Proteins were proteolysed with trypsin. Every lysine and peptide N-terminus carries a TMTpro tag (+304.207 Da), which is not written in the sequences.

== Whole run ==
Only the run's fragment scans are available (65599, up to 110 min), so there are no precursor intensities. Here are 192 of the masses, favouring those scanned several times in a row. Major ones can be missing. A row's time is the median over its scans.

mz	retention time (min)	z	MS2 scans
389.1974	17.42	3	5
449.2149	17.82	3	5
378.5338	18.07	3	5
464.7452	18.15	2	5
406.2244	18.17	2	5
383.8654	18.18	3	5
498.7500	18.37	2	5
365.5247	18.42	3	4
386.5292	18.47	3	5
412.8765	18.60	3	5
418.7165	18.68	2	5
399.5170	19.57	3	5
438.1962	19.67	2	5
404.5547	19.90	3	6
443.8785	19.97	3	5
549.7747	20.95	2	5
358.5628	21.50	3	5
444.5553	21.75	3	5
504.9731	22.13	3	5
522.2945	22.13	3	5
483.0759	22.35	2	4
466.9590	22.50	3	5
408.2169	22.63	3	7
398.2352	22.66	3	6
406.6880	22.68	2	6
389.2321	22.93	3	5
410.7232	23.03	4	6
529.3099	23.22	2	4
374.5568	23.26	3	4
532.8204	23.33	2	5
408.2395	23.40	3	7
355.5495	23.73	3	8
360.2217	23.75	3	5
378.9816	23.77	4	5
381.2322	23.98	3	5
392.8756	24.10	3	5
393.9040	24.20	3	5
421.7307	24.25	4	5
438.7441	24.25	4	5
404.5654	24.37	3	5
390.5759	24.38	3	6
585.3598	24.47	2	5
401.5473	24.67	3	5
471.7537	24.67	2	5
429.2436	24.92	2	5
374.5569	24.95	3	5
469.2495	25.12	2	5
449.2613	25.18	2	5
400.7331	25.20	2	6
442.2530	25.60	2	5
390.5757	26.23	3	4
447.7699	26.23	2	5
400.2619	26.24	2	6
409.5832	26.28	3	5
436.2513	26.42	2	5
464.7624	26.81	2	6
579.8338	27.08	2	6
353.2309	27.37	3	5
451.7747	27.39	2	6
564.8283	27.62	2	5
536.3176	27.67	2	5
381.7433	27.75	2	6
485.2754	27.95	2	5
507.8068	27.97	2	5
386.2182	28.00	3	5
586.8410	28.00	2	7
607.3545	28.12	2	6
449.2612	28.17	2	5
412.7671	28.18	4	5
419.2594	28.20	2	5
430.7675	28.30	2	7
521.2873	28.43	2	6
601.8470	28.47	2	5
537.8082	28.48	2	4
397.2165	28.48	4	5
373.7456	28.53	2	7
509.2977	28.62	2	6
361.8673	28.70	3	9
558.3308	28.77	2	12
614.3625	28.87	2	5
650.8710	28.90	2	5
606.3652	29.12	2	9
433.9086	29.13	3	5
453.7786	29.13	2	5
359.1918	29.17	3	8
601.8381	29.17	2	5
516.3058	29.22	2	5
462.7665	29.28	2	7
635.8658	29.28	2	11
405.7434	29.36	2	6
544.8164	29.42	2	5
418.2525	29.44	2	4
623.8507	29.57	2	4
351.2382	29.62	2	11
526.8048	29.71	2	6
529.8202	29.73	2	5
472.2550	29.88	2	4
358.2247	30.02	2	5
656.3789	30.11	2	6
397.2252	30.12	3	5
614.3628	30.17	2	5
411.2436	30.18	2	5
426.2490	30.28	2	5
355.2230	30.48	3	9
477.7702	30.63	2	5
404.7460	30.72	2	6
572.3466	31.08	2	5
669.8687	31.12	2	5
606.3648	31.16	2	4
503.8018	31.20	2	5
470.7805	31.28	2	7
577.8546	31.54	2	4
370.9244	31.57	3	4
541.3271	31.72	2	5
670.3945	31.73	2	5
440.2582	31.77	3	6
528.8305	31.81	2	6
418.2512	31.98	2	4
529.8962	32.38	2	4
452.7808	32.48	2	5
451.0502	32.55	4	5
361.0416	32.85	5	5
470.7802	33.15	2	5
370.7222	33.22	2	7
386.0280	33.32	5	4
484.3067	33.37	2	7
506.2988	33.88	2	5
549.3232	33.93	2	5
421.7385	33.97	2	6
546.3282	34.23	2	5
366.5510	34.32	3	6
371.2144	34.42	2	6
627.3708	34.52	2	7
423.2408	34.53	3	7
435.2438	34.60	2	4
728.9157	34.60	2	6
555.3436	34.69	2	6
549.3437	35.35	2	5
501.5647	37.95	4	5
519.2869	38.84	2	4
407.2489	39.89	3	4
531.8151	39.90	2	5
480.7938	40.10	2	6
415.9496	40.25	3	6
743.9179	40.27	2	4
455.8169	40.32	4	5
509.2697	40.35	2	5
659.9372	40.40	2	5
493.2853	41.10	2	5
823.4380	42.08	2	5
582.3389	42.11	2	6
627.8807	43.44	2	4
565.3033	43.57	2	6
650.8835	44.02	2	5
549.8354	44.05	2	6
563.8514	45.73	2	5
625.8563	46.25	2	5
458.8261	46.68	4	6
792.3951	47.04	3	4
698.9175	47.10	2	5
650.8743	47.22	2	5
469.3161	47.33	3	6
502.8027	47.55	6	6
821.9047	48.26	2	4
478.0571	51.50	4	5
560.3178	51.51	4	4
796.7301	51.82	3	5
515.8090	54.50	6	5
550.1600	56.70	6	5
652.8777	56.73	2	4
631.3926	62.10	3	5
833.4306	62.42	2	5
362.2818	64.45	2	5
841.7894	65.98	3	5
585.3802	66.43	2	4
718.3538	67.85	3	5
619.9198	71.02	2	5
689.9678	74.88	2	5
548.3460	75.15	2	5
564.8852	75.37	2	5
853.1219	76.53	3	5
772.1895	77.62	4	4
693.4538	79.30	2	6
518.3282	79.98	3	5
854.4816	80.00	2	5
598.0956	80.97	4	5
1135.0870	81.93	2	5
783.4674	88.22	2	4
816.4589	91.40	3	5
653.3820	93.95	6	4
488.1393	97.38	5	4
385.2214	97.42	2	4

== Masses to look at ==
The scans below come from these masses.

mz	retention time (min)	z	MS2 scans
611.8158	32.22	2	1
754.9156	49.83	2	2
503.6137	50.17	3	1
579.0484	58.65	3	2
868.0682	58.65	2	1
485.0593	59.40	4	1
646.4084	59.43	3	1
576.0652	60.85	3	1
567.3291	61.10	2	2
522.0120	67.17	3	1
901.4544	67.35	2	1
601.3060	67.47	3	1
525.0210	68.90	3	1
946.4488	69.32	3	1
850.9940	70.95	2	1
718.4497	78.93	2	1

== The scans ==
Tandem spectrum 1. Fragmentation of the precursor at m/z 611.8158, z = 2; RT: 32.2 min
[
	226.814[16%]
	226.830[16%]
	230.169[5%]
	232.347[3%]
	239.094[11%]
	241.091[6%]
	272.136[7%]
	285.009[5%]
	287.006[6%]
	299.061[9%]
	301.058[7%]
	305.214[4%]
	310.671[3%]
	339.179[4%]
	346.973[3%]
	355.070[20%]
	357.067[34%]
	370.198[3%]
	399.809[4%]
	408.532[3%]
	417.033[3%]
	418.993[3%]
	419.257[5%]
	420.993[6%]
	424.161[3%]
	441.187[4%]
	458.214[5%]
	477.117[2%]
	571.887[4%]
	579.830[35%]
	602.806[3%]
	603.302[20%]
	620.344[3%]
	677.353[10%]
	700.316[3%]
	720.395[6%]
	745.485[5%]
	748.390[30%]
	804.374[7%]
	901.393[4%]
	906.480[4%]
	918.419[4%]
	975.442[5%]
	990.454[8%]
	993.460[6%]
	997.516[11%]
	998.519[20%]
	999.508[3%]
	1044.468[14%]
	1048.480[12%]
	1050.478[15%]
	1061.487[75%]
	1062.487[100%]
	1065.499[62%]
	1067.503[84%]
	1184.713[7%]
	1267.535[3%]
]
Labelled peaks: 272.136 -> y2-NH3 | 305.214 -> whole tag | 419.257 -> b1 | 458.214 -> y3-NH3 | 602.806 -> parent-H2O++ | 603.302 -> y5 | 677.353 -> b4 | 700.316 -> y6-NH3 | 720.395 -> a5 | 748.390 -> b5 | 804.374 -> y7
Potential peptides:
1. NSNGAWNR	leaning

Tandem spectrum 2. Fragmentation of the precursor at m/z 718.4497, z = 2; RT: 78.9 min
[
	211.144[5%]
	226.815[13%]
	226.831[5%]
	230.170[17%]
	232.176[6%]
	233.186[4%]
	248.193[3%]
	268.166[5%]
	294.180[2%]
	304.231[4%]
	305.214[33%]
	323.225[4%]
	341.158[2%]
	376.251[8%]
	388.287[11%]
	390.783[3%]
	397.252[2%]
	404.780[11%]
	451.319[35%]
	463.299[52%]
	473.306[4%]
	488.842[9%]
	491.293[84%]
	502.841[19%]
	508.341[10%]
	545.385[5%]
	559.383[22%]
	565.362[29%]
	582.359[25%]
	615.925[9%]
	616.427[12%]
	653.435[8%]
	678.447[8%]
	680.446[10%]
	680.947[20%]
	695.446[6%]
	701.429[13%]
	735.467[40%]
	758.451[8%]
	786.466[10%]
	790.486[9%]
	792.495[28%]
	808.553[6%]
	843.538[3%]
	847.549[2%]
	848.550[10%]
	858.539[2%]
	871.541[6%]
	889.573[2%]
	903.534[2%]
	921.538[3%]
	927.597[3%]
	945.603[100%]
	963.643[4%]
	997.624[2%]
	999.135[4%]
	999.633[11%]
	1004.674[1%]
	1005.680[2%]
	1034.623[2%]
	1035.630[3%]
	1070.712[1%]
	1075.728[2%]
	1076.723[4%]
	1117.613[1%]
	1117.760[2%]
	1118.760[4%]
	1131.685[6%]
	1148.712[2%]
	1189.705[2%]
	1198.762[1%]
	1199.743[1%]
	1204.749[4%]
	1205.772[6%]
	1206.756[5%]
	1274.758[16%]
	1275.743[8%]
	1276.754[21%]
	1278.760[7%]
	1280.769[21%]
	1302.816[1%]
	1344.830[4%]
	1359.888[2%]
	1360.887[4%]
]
Labelled peaks: 211.144 -> internal-PI | 268.166 -> internal-PIG | 305.214 -> whole tag | 451.319 -> y1 | 463.299 -> a1 | 473.306 -> y7++ | 491.293 -> b1 | 508.341 -> y2 | 565.362 -> y3 | 678.447 -> y4 | 701.429 -> b3 | 735.467 -> y5 | 758.451 -> b4 | 843.538 -> a5 | 848.550 -> y6 | 871.541 -> b5 | 945.603 -> y7
Potential peptides:
1. WPIGLGGK	confident
Likely co-fragmented peptide: AKPVLLEPIMK (3+), giving 582.359 -> y2 | 695.446 -> y3 | 792.495 -> y4 | 808.553 -> b2 | 921.538 -> y5 | 1004.674 -> b4 | 1034.623 -> y6 | 1117.760 -> b5 | 1359.888 -> b7

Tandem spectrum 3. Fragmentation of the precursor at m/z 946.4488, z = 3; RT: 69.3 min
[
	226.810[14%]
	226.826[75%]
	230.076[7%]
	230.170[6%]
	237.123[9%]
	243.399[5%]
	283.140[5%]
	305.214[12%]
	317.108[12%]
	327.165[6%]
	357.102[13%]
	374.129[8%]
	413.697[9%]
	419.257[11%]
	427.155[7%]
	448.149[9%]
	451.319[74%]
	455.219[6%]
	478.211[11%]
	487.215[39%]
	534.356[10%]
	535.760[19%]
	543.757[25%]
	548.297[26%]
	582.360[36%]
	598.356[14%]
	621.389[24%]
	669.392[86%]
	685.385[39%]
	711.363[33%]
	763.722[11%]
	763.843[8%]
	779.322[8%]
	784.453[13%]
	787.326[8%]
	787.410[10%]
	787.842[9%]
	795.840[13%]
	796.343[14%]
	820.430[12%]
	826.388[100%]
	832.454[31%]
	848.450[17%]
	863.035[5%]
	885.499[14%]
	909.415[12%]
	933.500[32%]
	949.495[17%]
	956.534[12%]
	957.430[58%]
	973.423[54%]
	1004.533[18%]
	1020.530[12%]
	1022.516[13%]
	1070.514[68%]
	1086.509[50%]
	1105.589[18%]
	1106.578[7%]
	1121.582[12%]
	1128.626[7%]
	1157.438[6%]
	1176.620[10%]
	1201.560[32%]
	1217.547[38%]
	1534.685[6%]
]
Labelled peaks: 230.076 -> internal-ND | 305.214 -> whole tag | 317.108 -> internal-SND | 374.129 -> internal-SNDG | 419.257 -> b1 | 448.149 -> internal-MSND | 451.319 -> y1 | 548.297 -> b2 | 582.360 -> y2 | 669.392 -> y3 | 711.363 -> b3 | 826.388 -> b4 | 832.454 -> y4 | 933.500 -> y5 | 973.423 -> b5 | 1004.533 -> y6 | 1086.509 -> b6 | 1105.589 -> y7 | 1176.620 -> y8 | 1217.547 -> b7
Potential peptides:
1. NEYDM[Oxidation]LMSNDGAATATYSMK	fairly confident
2. NEYDMLM[Oxidation]SNDGAATATYSMK	doubtful
The site of the modification is ambiguous.

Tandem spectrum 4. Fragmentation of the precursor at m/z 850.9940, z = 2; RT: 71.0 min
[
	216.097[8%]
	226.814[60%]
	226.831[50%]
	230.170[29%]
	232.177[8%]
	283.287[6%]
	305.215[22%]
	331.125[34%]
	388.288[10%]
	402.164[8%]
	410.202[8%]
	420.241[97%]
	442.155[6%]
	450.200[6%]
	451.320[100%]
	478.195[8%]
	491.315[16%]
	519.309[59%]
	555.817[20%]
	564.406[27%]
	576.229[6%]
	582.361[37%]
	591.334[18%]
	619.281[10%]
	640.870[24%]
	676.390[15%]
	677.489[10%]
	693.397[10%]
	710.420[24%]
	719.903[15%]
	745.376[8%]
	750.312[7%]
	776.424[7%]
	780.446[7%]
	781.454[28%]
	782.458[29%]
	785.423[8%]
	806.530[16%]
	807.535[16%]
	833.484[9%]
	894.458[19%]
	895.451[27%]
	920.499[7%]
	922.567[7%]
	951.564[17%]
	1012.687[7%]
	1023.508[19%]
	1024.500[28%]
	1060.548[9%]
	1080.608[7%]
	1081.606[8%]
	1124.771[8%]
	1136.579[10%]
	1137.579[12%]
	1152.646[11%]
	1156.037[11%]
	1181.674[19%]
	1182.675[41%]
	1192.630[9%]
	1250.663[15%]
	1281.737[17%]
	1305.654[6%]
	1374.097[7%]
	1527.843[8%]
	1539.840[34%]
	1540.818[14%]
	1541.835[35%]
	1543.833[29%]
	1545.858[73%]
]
Labelled peaks: 305.215 -> whole tag | 420.241 -> b1 | 451.320 -> y1 | 491.315 -> a2 | 519.309 -> b2 | 564.406 -> y2 | 591.334 -> y7++ | 640.870 -> y8++ | 677.489 -> y3 | 806.530 -> y4 | 807.535 -> y4 iso1 | 894.458 -> b5 | 1136.579 -> b7 | 1137.579 -> b7 iso1 | 1181.674 -> y7 | 1182.675 -> y7 iso1
Potential peptides:
1. DVPYDEIIK picked at isotope +1	confident

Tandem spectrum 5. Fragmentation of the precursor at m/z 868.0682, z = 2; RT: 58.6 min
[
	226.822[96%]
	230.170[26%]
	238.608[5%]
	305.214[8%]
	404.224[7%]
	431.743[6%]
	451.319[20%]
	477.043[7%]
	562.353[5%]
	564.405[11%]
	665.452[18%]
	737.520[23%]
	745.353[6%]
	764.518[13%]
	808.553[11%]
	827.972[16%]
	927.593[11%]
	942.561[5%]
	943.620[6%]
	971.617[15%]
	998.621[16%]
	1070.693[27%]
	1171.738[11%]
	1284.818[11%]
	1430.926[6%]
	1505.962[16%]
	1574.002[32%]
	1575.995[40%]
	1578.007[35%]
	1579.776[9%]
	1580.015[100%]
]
Labelled peaks: 305.214 -> whole tag | 451.319 -> y1 | 564.405 -> y2 | 665.452 -> y3 | 737.520 -> b1 | 764.518 -> y4 | 808.553 -> b2 | 927.593 -> y5 | 943.620 -> a3 | 971.617 -> b3 | 998.621 -> y6 | 1070.693 -> b4 | 1171.738 -> b5 | 1284.818 -> b6
Potential peptides:
1. KAYVTLK	confident

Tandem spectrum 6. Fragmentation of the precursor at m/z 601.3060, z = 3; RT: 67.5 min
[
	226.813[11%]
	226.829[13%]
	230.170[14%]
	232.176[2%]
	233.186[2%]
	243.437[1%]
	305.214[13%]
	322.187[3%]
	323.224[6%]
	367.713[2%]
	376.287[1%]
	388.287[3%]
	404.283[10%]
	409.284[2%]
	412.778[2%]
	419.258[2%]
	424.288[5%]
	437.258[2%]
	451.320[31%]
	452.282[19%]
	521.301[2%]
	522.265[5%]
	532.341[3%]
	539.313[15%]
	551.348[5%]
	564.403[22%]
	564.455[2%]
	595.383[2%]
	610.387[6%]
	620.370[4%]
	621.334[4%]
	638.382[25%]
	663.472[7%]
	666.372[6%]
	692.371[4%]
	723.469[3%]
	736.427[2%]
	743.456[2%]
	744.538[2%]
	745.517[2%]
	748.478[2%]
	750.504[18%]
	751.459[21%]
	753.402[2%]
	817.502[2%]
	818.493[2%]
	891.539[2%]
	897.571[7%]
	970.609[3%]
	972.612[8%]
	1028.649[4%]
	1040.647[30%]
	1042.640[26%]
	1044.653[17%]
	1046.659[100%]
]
Labelled peaks: 305.214 -> whole tag | 322.187 -> y2 | 376.287 -> a1 | 404.283 -> b1 | 522.265 -> y4 | 551.348 -> b2 | 621.334 -> y5 | 638.382 -> a3 | 666.372 -> b3 | 692.371 -> y6 | 753.402 -> b4
Potential peptides:
1. VFDSNDQAVAEFR	fairly confident

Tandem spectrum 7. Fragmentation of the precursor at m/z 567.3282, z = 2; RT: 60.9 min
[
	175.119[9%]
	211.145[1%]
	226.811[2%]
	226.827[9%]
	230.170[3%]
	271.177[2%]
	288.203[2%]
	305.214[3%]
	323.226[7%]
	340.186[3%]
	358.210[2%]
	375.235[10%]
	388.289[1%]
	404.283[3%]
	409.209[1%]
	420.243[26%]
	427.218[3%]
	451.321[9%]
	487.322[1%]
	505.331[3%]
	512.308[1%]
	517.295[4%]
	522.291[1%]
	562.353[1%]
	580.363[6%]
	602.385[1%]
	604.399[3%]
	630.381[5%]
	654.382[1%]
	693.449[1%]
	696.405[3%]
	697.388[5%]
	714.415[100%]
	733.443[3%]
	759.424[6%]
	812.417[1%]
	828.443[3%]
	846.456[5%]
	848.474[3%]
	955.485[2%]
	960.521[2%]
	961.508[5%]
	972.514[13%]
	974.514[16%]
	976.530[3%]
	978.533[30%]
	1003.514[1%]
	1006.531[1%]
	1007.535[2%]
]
Labelled peaks: 175.119 -> y1 | 211.145 -> internal-PI | 271.177 -> y2-NH3 | 288.203 -> y2 | 305.214 -> whole tag | 340.186 -> internal-PIE | 358.210 -> y3-NH3 | 375.235 -> y3 | 420.243 -> b1 | 427.218 -> internal-PIES | 517.295 -> b2 | 602.385 -> a3 | 630.381 -> b3 | 696.405 -> y6-H2O | 697.388 -> y6-NH3 | 714.415 -> y6 | 759.424 -> b4 | 828.443 -> b5-H2O | 846.456 -> b5
Potential peptides:
1. DPIESIR	leaning
2. DPLESLR	doubtful
I/L variants: identical fragment masses.

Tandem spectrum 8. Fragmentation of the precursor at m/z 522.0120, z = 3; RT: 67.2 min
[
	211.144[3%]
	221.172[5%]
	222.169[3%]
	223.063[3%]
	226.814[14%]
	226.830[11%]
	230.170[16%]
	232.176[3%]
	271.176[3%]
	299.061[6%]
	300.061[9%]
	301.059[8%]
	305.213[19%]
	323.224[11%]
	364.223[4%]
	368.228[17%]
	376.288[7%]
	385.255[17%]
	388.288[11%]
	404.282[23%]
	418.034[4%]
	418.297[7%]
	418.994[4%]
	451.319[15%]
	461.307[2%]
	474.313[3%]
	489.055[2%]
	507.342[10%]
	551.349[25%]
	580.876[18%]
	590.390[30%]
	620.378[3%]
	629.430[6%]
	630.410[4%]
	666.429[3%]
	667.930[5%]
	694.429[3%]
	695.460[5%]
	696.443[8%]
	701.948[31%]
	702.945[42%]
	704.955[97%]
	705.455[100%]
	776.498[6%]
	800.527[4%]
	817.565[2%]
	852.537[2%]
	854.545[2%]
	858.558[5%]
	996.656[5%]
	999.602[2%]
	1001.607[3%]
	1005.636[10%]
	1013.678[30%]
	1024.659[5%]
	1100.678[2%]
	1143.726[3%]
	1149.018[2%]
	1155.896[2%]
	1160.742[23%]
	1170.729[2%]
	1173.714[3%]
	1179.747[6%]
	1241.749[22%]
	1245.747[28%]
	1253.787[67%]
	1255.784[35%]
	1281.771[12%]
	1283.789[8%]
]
Labelled peaks: 271.176 -> y2-NH3 | 305.213 -> whole tag | 368.228 -> y3-NH3 | 376.288 -> a1 | 385.255 -> y3 | 404.282 -> b1 | 507.342 -> y6++ | 551.349 -> b2 | 580.876 -> y7++ | 590.390 -> b5++ | 629.430 -> internal-PVK | 695.460 -> b7++ | 776.498 -> internal-FPVK | 800.527 -> y4-NH3 | 996.656 -> y6-NH3 | 1013.678 -> y6 | 1143.726 -> y7-NH3 | 1160.742 -> y7
Potential peptides:
1. VFPVKPLR	confident

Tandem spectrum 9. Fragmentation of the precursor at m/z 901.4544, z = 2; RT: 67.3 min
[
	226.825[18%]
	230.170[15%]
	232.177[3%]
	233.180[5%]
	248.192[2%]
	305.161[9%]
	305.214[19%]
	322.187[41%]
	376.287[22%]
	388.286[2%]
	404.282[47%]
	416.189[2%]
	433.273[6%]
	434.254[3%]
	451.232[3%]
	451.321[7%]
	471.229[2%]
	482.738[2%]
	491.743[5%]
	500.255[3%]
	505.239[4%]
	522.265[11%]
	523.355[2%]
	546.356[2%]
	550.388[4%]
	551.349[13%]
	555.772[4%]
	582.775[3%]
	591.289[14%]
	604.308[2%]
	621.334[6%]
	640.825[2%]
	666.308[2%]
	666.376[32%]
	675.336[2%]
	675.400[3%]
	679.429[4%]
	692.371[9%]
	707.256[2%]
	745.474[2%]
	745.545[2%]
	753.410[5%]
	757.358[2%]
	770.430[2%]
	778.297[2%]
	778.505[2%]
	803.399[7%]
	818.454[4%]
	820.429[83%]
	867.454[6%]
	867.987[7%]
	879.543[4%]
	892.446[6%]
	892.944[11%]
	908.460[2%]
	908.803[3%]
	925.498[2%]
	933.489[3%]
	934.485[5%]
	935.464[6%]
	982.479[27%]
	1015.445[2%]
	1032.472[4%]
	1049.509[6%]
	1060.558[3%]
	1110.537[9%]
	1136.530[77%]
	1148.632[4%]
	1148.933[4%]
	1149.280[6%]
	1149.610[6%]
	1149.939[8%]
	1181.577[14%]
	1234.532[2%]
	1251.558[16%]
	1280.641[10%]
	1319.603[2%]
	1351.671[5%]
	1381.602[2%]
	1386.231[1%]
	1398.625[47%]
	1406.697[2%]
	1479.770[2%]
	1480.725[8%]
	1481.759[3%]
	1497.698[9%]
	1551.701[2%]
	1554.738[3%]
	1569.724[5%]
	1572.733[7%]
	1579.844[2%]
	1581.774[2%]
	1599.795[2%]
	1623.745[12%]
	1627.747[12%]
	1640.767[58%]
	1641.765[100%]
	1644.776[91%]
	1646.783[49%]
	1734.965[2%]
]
Same neutral mass as scan 6, at another charge and at about the same time. Recurring here: that scan's b1, b2, b3, b4, y2, y4, y5 and y6.
Labelled peaks: 305.161 -> y2-NH3 | 305.214 -> whole tag | 322.187 -> y2 | 376.287 -> a1 | 404.282 -> b1 | 451.232 -> y3 | 505.239 -> y4-NH3 | 522.265 -> y4 | 523.355 -> a2 | 551.349 -> b2 | 604.308 -> y5-NH3 | 621.334 -> y5 | 666.376 -> b3 | 692.371 -> y6 | 753.410 -> b4 | 803.399 -> y7-NH3 | 820.429 -> y7 | 867.454 -> b5 | 892.446 -> parent-H2O++ | 892.944 -> parent-NH3++ | 935.464 -> y8 | 982.479 -> b6 | 1032.472 -> y9-NH3 | 1110.537 -> b7 | 1136.530 -> y10 | 1181.577 -> b8 | 1234.532 -> y11-NH3 | 1251.558 -> y11 | 1280.641 -> b9 | 1351.671 -> b10 | 1381.602 -> y12-NH3 | 1398.625 -> y12 | 1480.725 -> b11
Potential peptides:
1. VFDSNDQAVAEFR	confident

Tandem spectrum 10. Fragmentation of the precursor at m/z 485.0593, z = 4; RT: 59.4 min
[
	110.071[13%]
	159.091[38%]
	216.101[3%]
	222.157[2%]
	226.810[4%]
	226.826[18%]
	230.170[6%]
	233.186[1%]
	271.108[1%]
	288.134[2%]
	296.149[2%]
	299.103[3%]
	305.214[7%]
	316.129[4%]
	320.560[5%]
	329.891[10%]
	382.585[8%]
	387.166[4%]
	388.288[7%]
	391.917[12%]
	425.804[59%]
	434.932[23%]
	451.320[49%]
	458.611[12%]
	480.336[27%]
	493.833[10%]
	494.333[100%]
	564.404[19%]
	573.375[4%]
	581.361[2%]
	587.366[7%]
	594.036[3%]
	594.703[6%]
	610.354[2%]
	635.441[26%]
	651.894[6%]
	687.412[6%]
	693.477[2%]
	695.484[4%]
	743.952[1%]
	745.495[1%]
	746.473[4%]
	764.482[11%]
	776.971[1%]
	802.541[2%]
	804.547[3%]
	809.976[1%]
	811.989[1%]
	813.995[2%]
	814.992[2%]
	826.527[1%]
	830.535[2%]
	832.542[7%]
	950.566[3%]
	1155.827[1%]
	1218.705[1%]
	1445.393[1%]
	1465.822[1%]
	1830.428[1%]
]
Labelled peaks: 110.071 -> imm(H) | 159.091 -> imm(W) | 288.134 -> internal-WE-CO | 305.214 -> whole tag | 316.129 -> internal-WE | 329.891 -> b3+++ | 387.166 -> internal-WEA | 391.917 -> b4+++ | 425.804 -> b2++ | 434.932 -> b5+++ | 451.320 -> y1 | 458.611 -> b6+++ | 494.333 -> b3++ | 564.404 -> y2 | 635.441 -> y3 | 651.894 -> b5++ | 687.412 -> b6++ | 743.952 -> b7++ | 746.473 -> y4-H2O | 764.482 -> y4 | 950.566 -> y5
Potential peptides:
1. LKHWEAIK	confident

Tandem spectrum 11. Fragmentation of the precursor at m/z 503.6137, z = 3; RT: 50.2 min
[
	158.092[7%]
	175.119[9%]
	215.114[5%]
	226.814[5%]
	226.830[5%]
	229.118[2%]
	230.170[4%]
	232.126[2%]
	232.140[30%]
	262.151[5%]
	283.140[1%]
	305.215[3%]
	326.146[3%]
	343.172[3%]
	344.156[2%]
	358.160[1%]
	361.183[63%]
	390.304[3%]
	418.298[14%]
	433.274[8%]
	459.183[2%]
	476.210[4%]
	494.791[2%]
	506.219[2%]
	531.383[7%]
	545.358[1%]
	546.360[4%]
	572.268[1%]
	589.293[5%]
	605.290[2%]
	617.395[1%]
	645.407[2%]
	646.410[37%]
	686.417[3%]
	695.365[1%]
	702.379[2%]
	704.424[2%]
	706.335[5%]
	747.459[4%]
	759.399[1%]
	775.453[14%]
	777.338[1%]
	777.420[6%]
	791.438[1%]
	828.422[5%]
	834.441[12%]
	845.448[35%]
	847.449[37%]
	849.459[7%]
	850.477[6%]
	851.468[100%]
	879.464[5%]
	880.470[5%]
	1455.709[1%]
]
Labelled peaks: 158.092 -> y1-NH3 | 175.119 -> y1 | 262.151 -> y2 | 305.215 -> whole tag | 433.274 -> b1 | 506.219 -> y4 | 546.360 -> b2 | 605.290 -> y5 | 617.395 -> b3 | 686.417 -> b4-H2O | 704.424 -> b4 | 706.335 -> y6
Potential peptides:
1. QLASVTVEDSR	fairly confident

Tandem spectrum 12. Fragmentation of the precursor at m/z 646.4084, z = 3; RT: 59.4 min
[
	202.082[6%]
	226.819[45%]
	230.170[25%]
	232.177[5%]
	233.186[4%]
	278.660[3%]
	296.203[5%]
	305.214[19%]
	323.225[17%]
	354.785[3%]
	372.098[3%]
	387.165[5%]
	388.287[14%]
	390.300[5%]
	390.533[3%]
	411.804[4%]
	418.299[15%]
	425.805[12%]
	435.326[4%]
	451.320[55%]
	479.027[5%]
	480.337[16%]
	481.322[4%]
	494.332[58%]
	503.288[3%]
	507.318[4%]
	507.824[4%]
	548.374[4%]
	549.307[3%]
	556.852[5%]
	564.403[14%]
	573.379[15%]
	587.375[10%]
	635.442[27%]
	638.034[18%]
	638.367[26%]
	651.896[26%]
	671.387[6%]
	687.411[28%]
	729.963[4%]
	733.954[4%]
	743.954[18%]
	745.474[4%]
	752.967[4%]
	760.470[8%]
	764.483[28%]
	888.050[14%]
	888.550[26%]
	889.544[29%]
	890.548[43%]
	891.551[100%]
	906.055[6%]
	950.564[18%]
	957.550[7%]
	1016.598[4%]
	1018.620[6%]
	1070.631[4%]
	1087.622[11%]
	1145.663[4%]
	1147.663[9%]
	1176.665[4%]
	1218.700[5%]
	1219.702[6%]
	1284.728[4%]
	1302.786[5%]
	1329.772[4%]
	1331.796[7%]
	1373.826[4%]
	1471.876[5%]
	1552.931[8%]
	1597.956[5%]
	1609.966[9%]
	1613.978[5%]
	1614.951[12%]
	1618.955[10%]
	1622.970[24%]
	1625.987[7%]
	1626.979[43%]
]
Same neutral mass as scan 10, in a different charge state and at about the same time. Shared peaks include scan 10's b5++, b6++, b7++, y1, y2, y3, y4 and y5.
Labelled peaks: 305.214 -> whole tag | 387.165 -> internal-WEA | 390.300 -> a1 | 418.299 -> b1 | 425.805 -> b2++ | 451.320 -> y1 | 494.332 -> b3++ | 564.403 -> y2 | 587.375 -> b4++ | 635.442 -> y3 | 651.896 -> b5++ | 687.411 -> b6++ | 743.954 -> b7++ | 760.470 -> y7++ | 764.483 -> y4 | 950.564 -> y5 | 1087.622 -> y6 | 1302.786 -> b5 | 1373.826 -> b6
Potential peptides:
1. LKHWEAIK	confident

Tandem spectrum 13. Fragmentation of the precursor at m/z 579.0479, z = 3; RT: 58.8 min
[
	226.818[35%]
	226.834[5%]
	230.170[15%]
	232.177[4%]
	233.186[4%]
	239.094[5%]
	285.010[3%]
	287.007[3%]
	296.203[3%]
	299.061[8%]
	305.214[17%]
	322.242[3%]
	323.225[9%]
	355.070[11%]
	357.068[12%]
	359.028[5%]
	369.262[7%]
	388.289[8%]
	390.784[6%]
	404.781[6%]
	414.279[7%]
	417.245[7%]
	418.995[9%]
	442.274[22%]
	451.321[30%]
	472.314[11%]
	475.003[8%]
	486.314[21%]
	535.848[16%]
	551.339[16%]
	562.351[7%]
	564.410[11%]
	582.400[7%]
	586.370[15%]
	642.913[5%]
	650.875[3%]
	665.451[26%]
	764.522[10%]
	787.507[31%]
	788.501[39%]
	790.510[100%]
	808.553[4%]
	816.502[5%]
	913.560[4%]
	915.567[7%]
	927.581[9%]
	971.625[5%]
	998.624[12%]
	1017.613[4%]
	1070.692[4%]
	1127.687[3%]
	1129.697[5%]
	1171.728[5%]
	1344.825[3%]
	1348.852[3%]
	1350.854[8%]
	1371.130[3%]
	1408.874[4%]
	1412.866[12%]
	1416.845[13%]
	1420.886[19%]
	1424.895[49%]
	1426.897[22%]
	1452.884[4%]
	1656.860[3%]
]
The same neutral mass as scan 5, in a different charge state and at about the same time. Shared peaks include scan 5's b4, b5, y1, y2, y3, y4, y5 and y6.
Labelled peaks: 305.214 -> whole tag | 369.262 -> b1++ | 404.781 -> b2++ | 451.321 -> y1 | 486.314 -> b3++ | 535.848 -> b4++ | 564.410 -> y2 | 586.370 -> b5++ | 642.913 -> b6++ | 665.451 -> y3 | 764.522 -> y4 | 808.553 -> b2 | 927.581 -> y5 | 971.625 -> b3 | 998.624 -> y6 | 1070.692 -> b4 | 1171.728 -> b5
Potential peptides:
1. KAYVTLK	confident

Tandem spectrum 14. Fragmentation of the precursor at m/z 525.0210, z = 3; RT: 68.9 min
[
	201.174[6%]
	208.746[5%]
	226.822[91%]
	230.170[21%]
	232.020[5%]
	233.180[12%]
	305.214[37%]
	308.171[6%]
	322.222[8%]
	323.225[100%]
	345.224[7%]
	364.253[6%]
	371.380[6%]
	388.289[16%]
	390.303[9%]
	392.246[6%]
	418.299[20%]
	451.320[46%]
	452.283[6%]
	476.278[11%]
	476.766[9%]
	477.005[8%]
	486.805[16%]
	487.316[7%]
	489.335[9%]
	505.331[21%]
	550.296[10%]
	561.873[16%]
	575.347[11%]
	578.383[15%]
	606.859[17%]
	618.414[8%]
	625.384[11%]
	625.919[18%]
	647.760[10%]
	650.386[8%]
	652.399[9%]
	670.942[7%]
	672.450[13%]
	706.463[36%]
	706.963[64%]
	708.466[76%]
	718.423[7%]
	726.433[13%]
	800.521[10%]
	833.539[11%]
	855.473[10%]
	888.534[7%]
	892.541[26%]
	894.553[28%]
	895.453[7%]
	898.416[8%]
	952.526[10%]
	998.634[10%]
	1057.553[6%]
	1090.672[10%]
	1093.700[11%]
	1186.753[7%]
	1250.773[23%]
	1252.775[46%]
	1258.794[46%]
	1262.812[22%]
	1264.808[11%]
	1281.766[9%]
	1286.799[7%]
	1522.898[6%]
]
Labelled peaks: no assignments
Potential peptides: no confident match

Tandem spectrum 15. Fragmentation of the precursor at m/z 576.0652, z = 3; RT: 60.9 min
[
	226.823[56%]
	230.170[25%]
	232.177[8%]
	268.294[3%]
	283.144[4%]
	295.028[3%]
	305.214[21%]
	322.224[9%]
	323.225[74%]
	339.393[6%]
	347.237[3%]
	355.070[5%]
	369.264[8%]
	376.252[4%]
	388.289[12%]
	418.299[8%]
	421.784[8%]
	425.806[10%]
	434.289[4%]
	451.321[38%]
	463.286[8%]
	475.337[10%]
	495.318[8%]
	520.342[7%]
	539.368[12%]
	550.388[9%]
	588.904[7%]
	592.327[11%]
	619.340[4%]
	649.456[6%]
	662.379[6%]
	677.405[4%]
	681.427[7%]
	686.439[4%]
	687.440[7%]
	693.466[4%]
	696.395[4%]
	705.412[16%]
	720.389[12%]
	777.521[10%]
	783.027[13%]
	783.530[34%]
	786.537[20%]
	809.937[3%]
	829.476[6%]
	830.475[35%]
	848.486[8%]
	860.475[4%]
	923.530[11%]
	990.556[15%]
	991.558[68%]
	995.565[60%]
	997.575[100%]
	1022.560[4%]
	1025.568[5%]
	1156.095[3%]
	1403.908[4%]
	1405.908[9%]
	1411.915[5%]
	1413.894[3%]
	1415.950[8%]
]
Labelled peaks: 305.214 -> whole tag | 369.264 -> b1++ | 425.806 -> b2++ | 434.289 -> y1-NH3 | 451.321 -> y1 | 475.337 -> b3++ | 539.368 -> b4++ | 550.388 -> y2 | 588.904 -> b5++ | 649.456 -> y3 | 777.521 -> y4
Potential peptides:
1. KLVQVVK	fairly confident

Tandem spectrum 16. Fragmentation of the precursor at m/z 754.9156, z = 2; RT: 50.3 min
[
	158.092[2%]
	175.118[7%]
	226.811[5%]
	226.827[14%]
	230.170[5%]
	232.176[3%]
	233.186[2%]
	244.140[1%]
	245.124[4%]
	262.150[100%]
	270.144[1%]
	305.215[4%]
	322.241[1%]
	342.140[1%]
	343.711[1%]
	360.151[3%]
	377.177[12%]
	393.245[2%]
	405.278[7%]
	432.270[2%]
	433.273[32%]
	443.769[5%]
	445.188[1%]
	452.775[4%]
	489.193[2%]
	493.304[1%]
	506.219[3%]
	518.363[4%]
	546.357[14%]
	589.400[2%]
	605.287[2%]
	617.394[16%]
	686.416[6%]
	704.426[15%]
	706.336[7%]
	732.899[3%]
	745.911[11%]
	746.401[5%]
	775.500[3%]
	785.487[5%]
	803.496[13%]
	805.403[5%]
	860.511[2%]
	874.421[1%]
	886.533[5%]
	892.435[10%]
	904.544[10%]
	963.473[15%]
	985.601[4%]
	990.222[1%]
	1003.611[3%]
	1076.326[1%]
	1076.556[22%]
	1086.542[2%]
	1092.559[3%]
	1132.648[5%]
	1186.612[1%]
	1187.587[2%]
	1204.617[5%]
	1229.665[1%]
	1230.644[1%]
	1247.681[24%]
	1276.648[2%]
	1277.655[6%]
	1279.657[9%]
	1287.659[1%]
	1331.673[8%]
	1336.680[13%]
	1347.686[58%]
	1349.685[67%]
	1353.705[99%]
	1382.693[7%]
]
The same neutral mass as scan 11, at another charge and at about the same time. Shared peaks include scan 11's b2, b3, b4, y1, y2, y4, y5 and y6.
Labelled peaks: 158.092 -> y1-NH3 | 175.118 -> y1 | 244.140 -> y2-H2O | 245.124 -> y2-NH3 | 262.150 -> y2 | 305.215 -> whole tag | 360.151 -> y3-NH3 | 377.177 -> y3 | 405.278 -> a1 | 433.273 -> b1 | 489.193 -> y4-NH3 | 506.219 -> y4 | 518.363 -> a2 | 546.357 -> b2 | 589.400 -> a3 | 605.287 -> y5 | 617.394 -> b3 | 686.416 -> b4-H2O | 704.426 -> b4 | 706.336 -> y6 | 745.911 -> parent-H2O++ | 746.401 -> parent-NH3++ | 775.500 -> a5 | 785.487 -> b5-H2O | 803.496 -> b5 | 805.403 -> y7 | 874.421 -> y8-H2O | 886.533 -> b6-H2O | 892.435 -> y8 | 904.544 -> b6 | 963.473 -> y9 | 985.601 -> b7-H2O | 1003.611 -> b7 | 1076.556 -> y10 | 1132.648 -> b8 | 1229.665 -> b9-H2O | 1230.644 -> b9-NH3 | 1247.681 -> b9
Potential peptides:
1. QLASVTVEDSR	confident

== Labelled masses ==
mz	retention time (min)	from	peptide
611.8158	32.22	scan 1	NSNGAWNR (uncertain)
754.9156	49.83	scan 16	QLASVTVEDSR
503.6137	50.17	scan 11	QLASVTVEDSR
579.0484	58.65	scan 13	KAYVTLK
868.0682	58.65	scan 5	KAYVTLK
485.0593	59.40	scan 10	LKHWEAIK
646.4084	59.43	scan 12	LKHWEAIK
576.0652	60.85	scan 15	KLVQVVK
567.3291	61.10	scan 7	DPIESIR (I or L uncertain)
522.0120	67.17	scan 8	VFPVKPLR
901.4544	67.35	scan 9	VFDSNDQAVAEFR
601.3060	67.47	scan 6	VFDSNDQAVAEFR
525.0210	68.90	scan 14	unassigned
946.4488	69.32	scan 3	NEYDM[Oxidation]LMSNDGAATATYSMK (site uncertain)
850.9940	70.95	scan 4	DVPYDEIIK picked at isotope +1
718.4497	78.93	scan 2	WPIGLGGK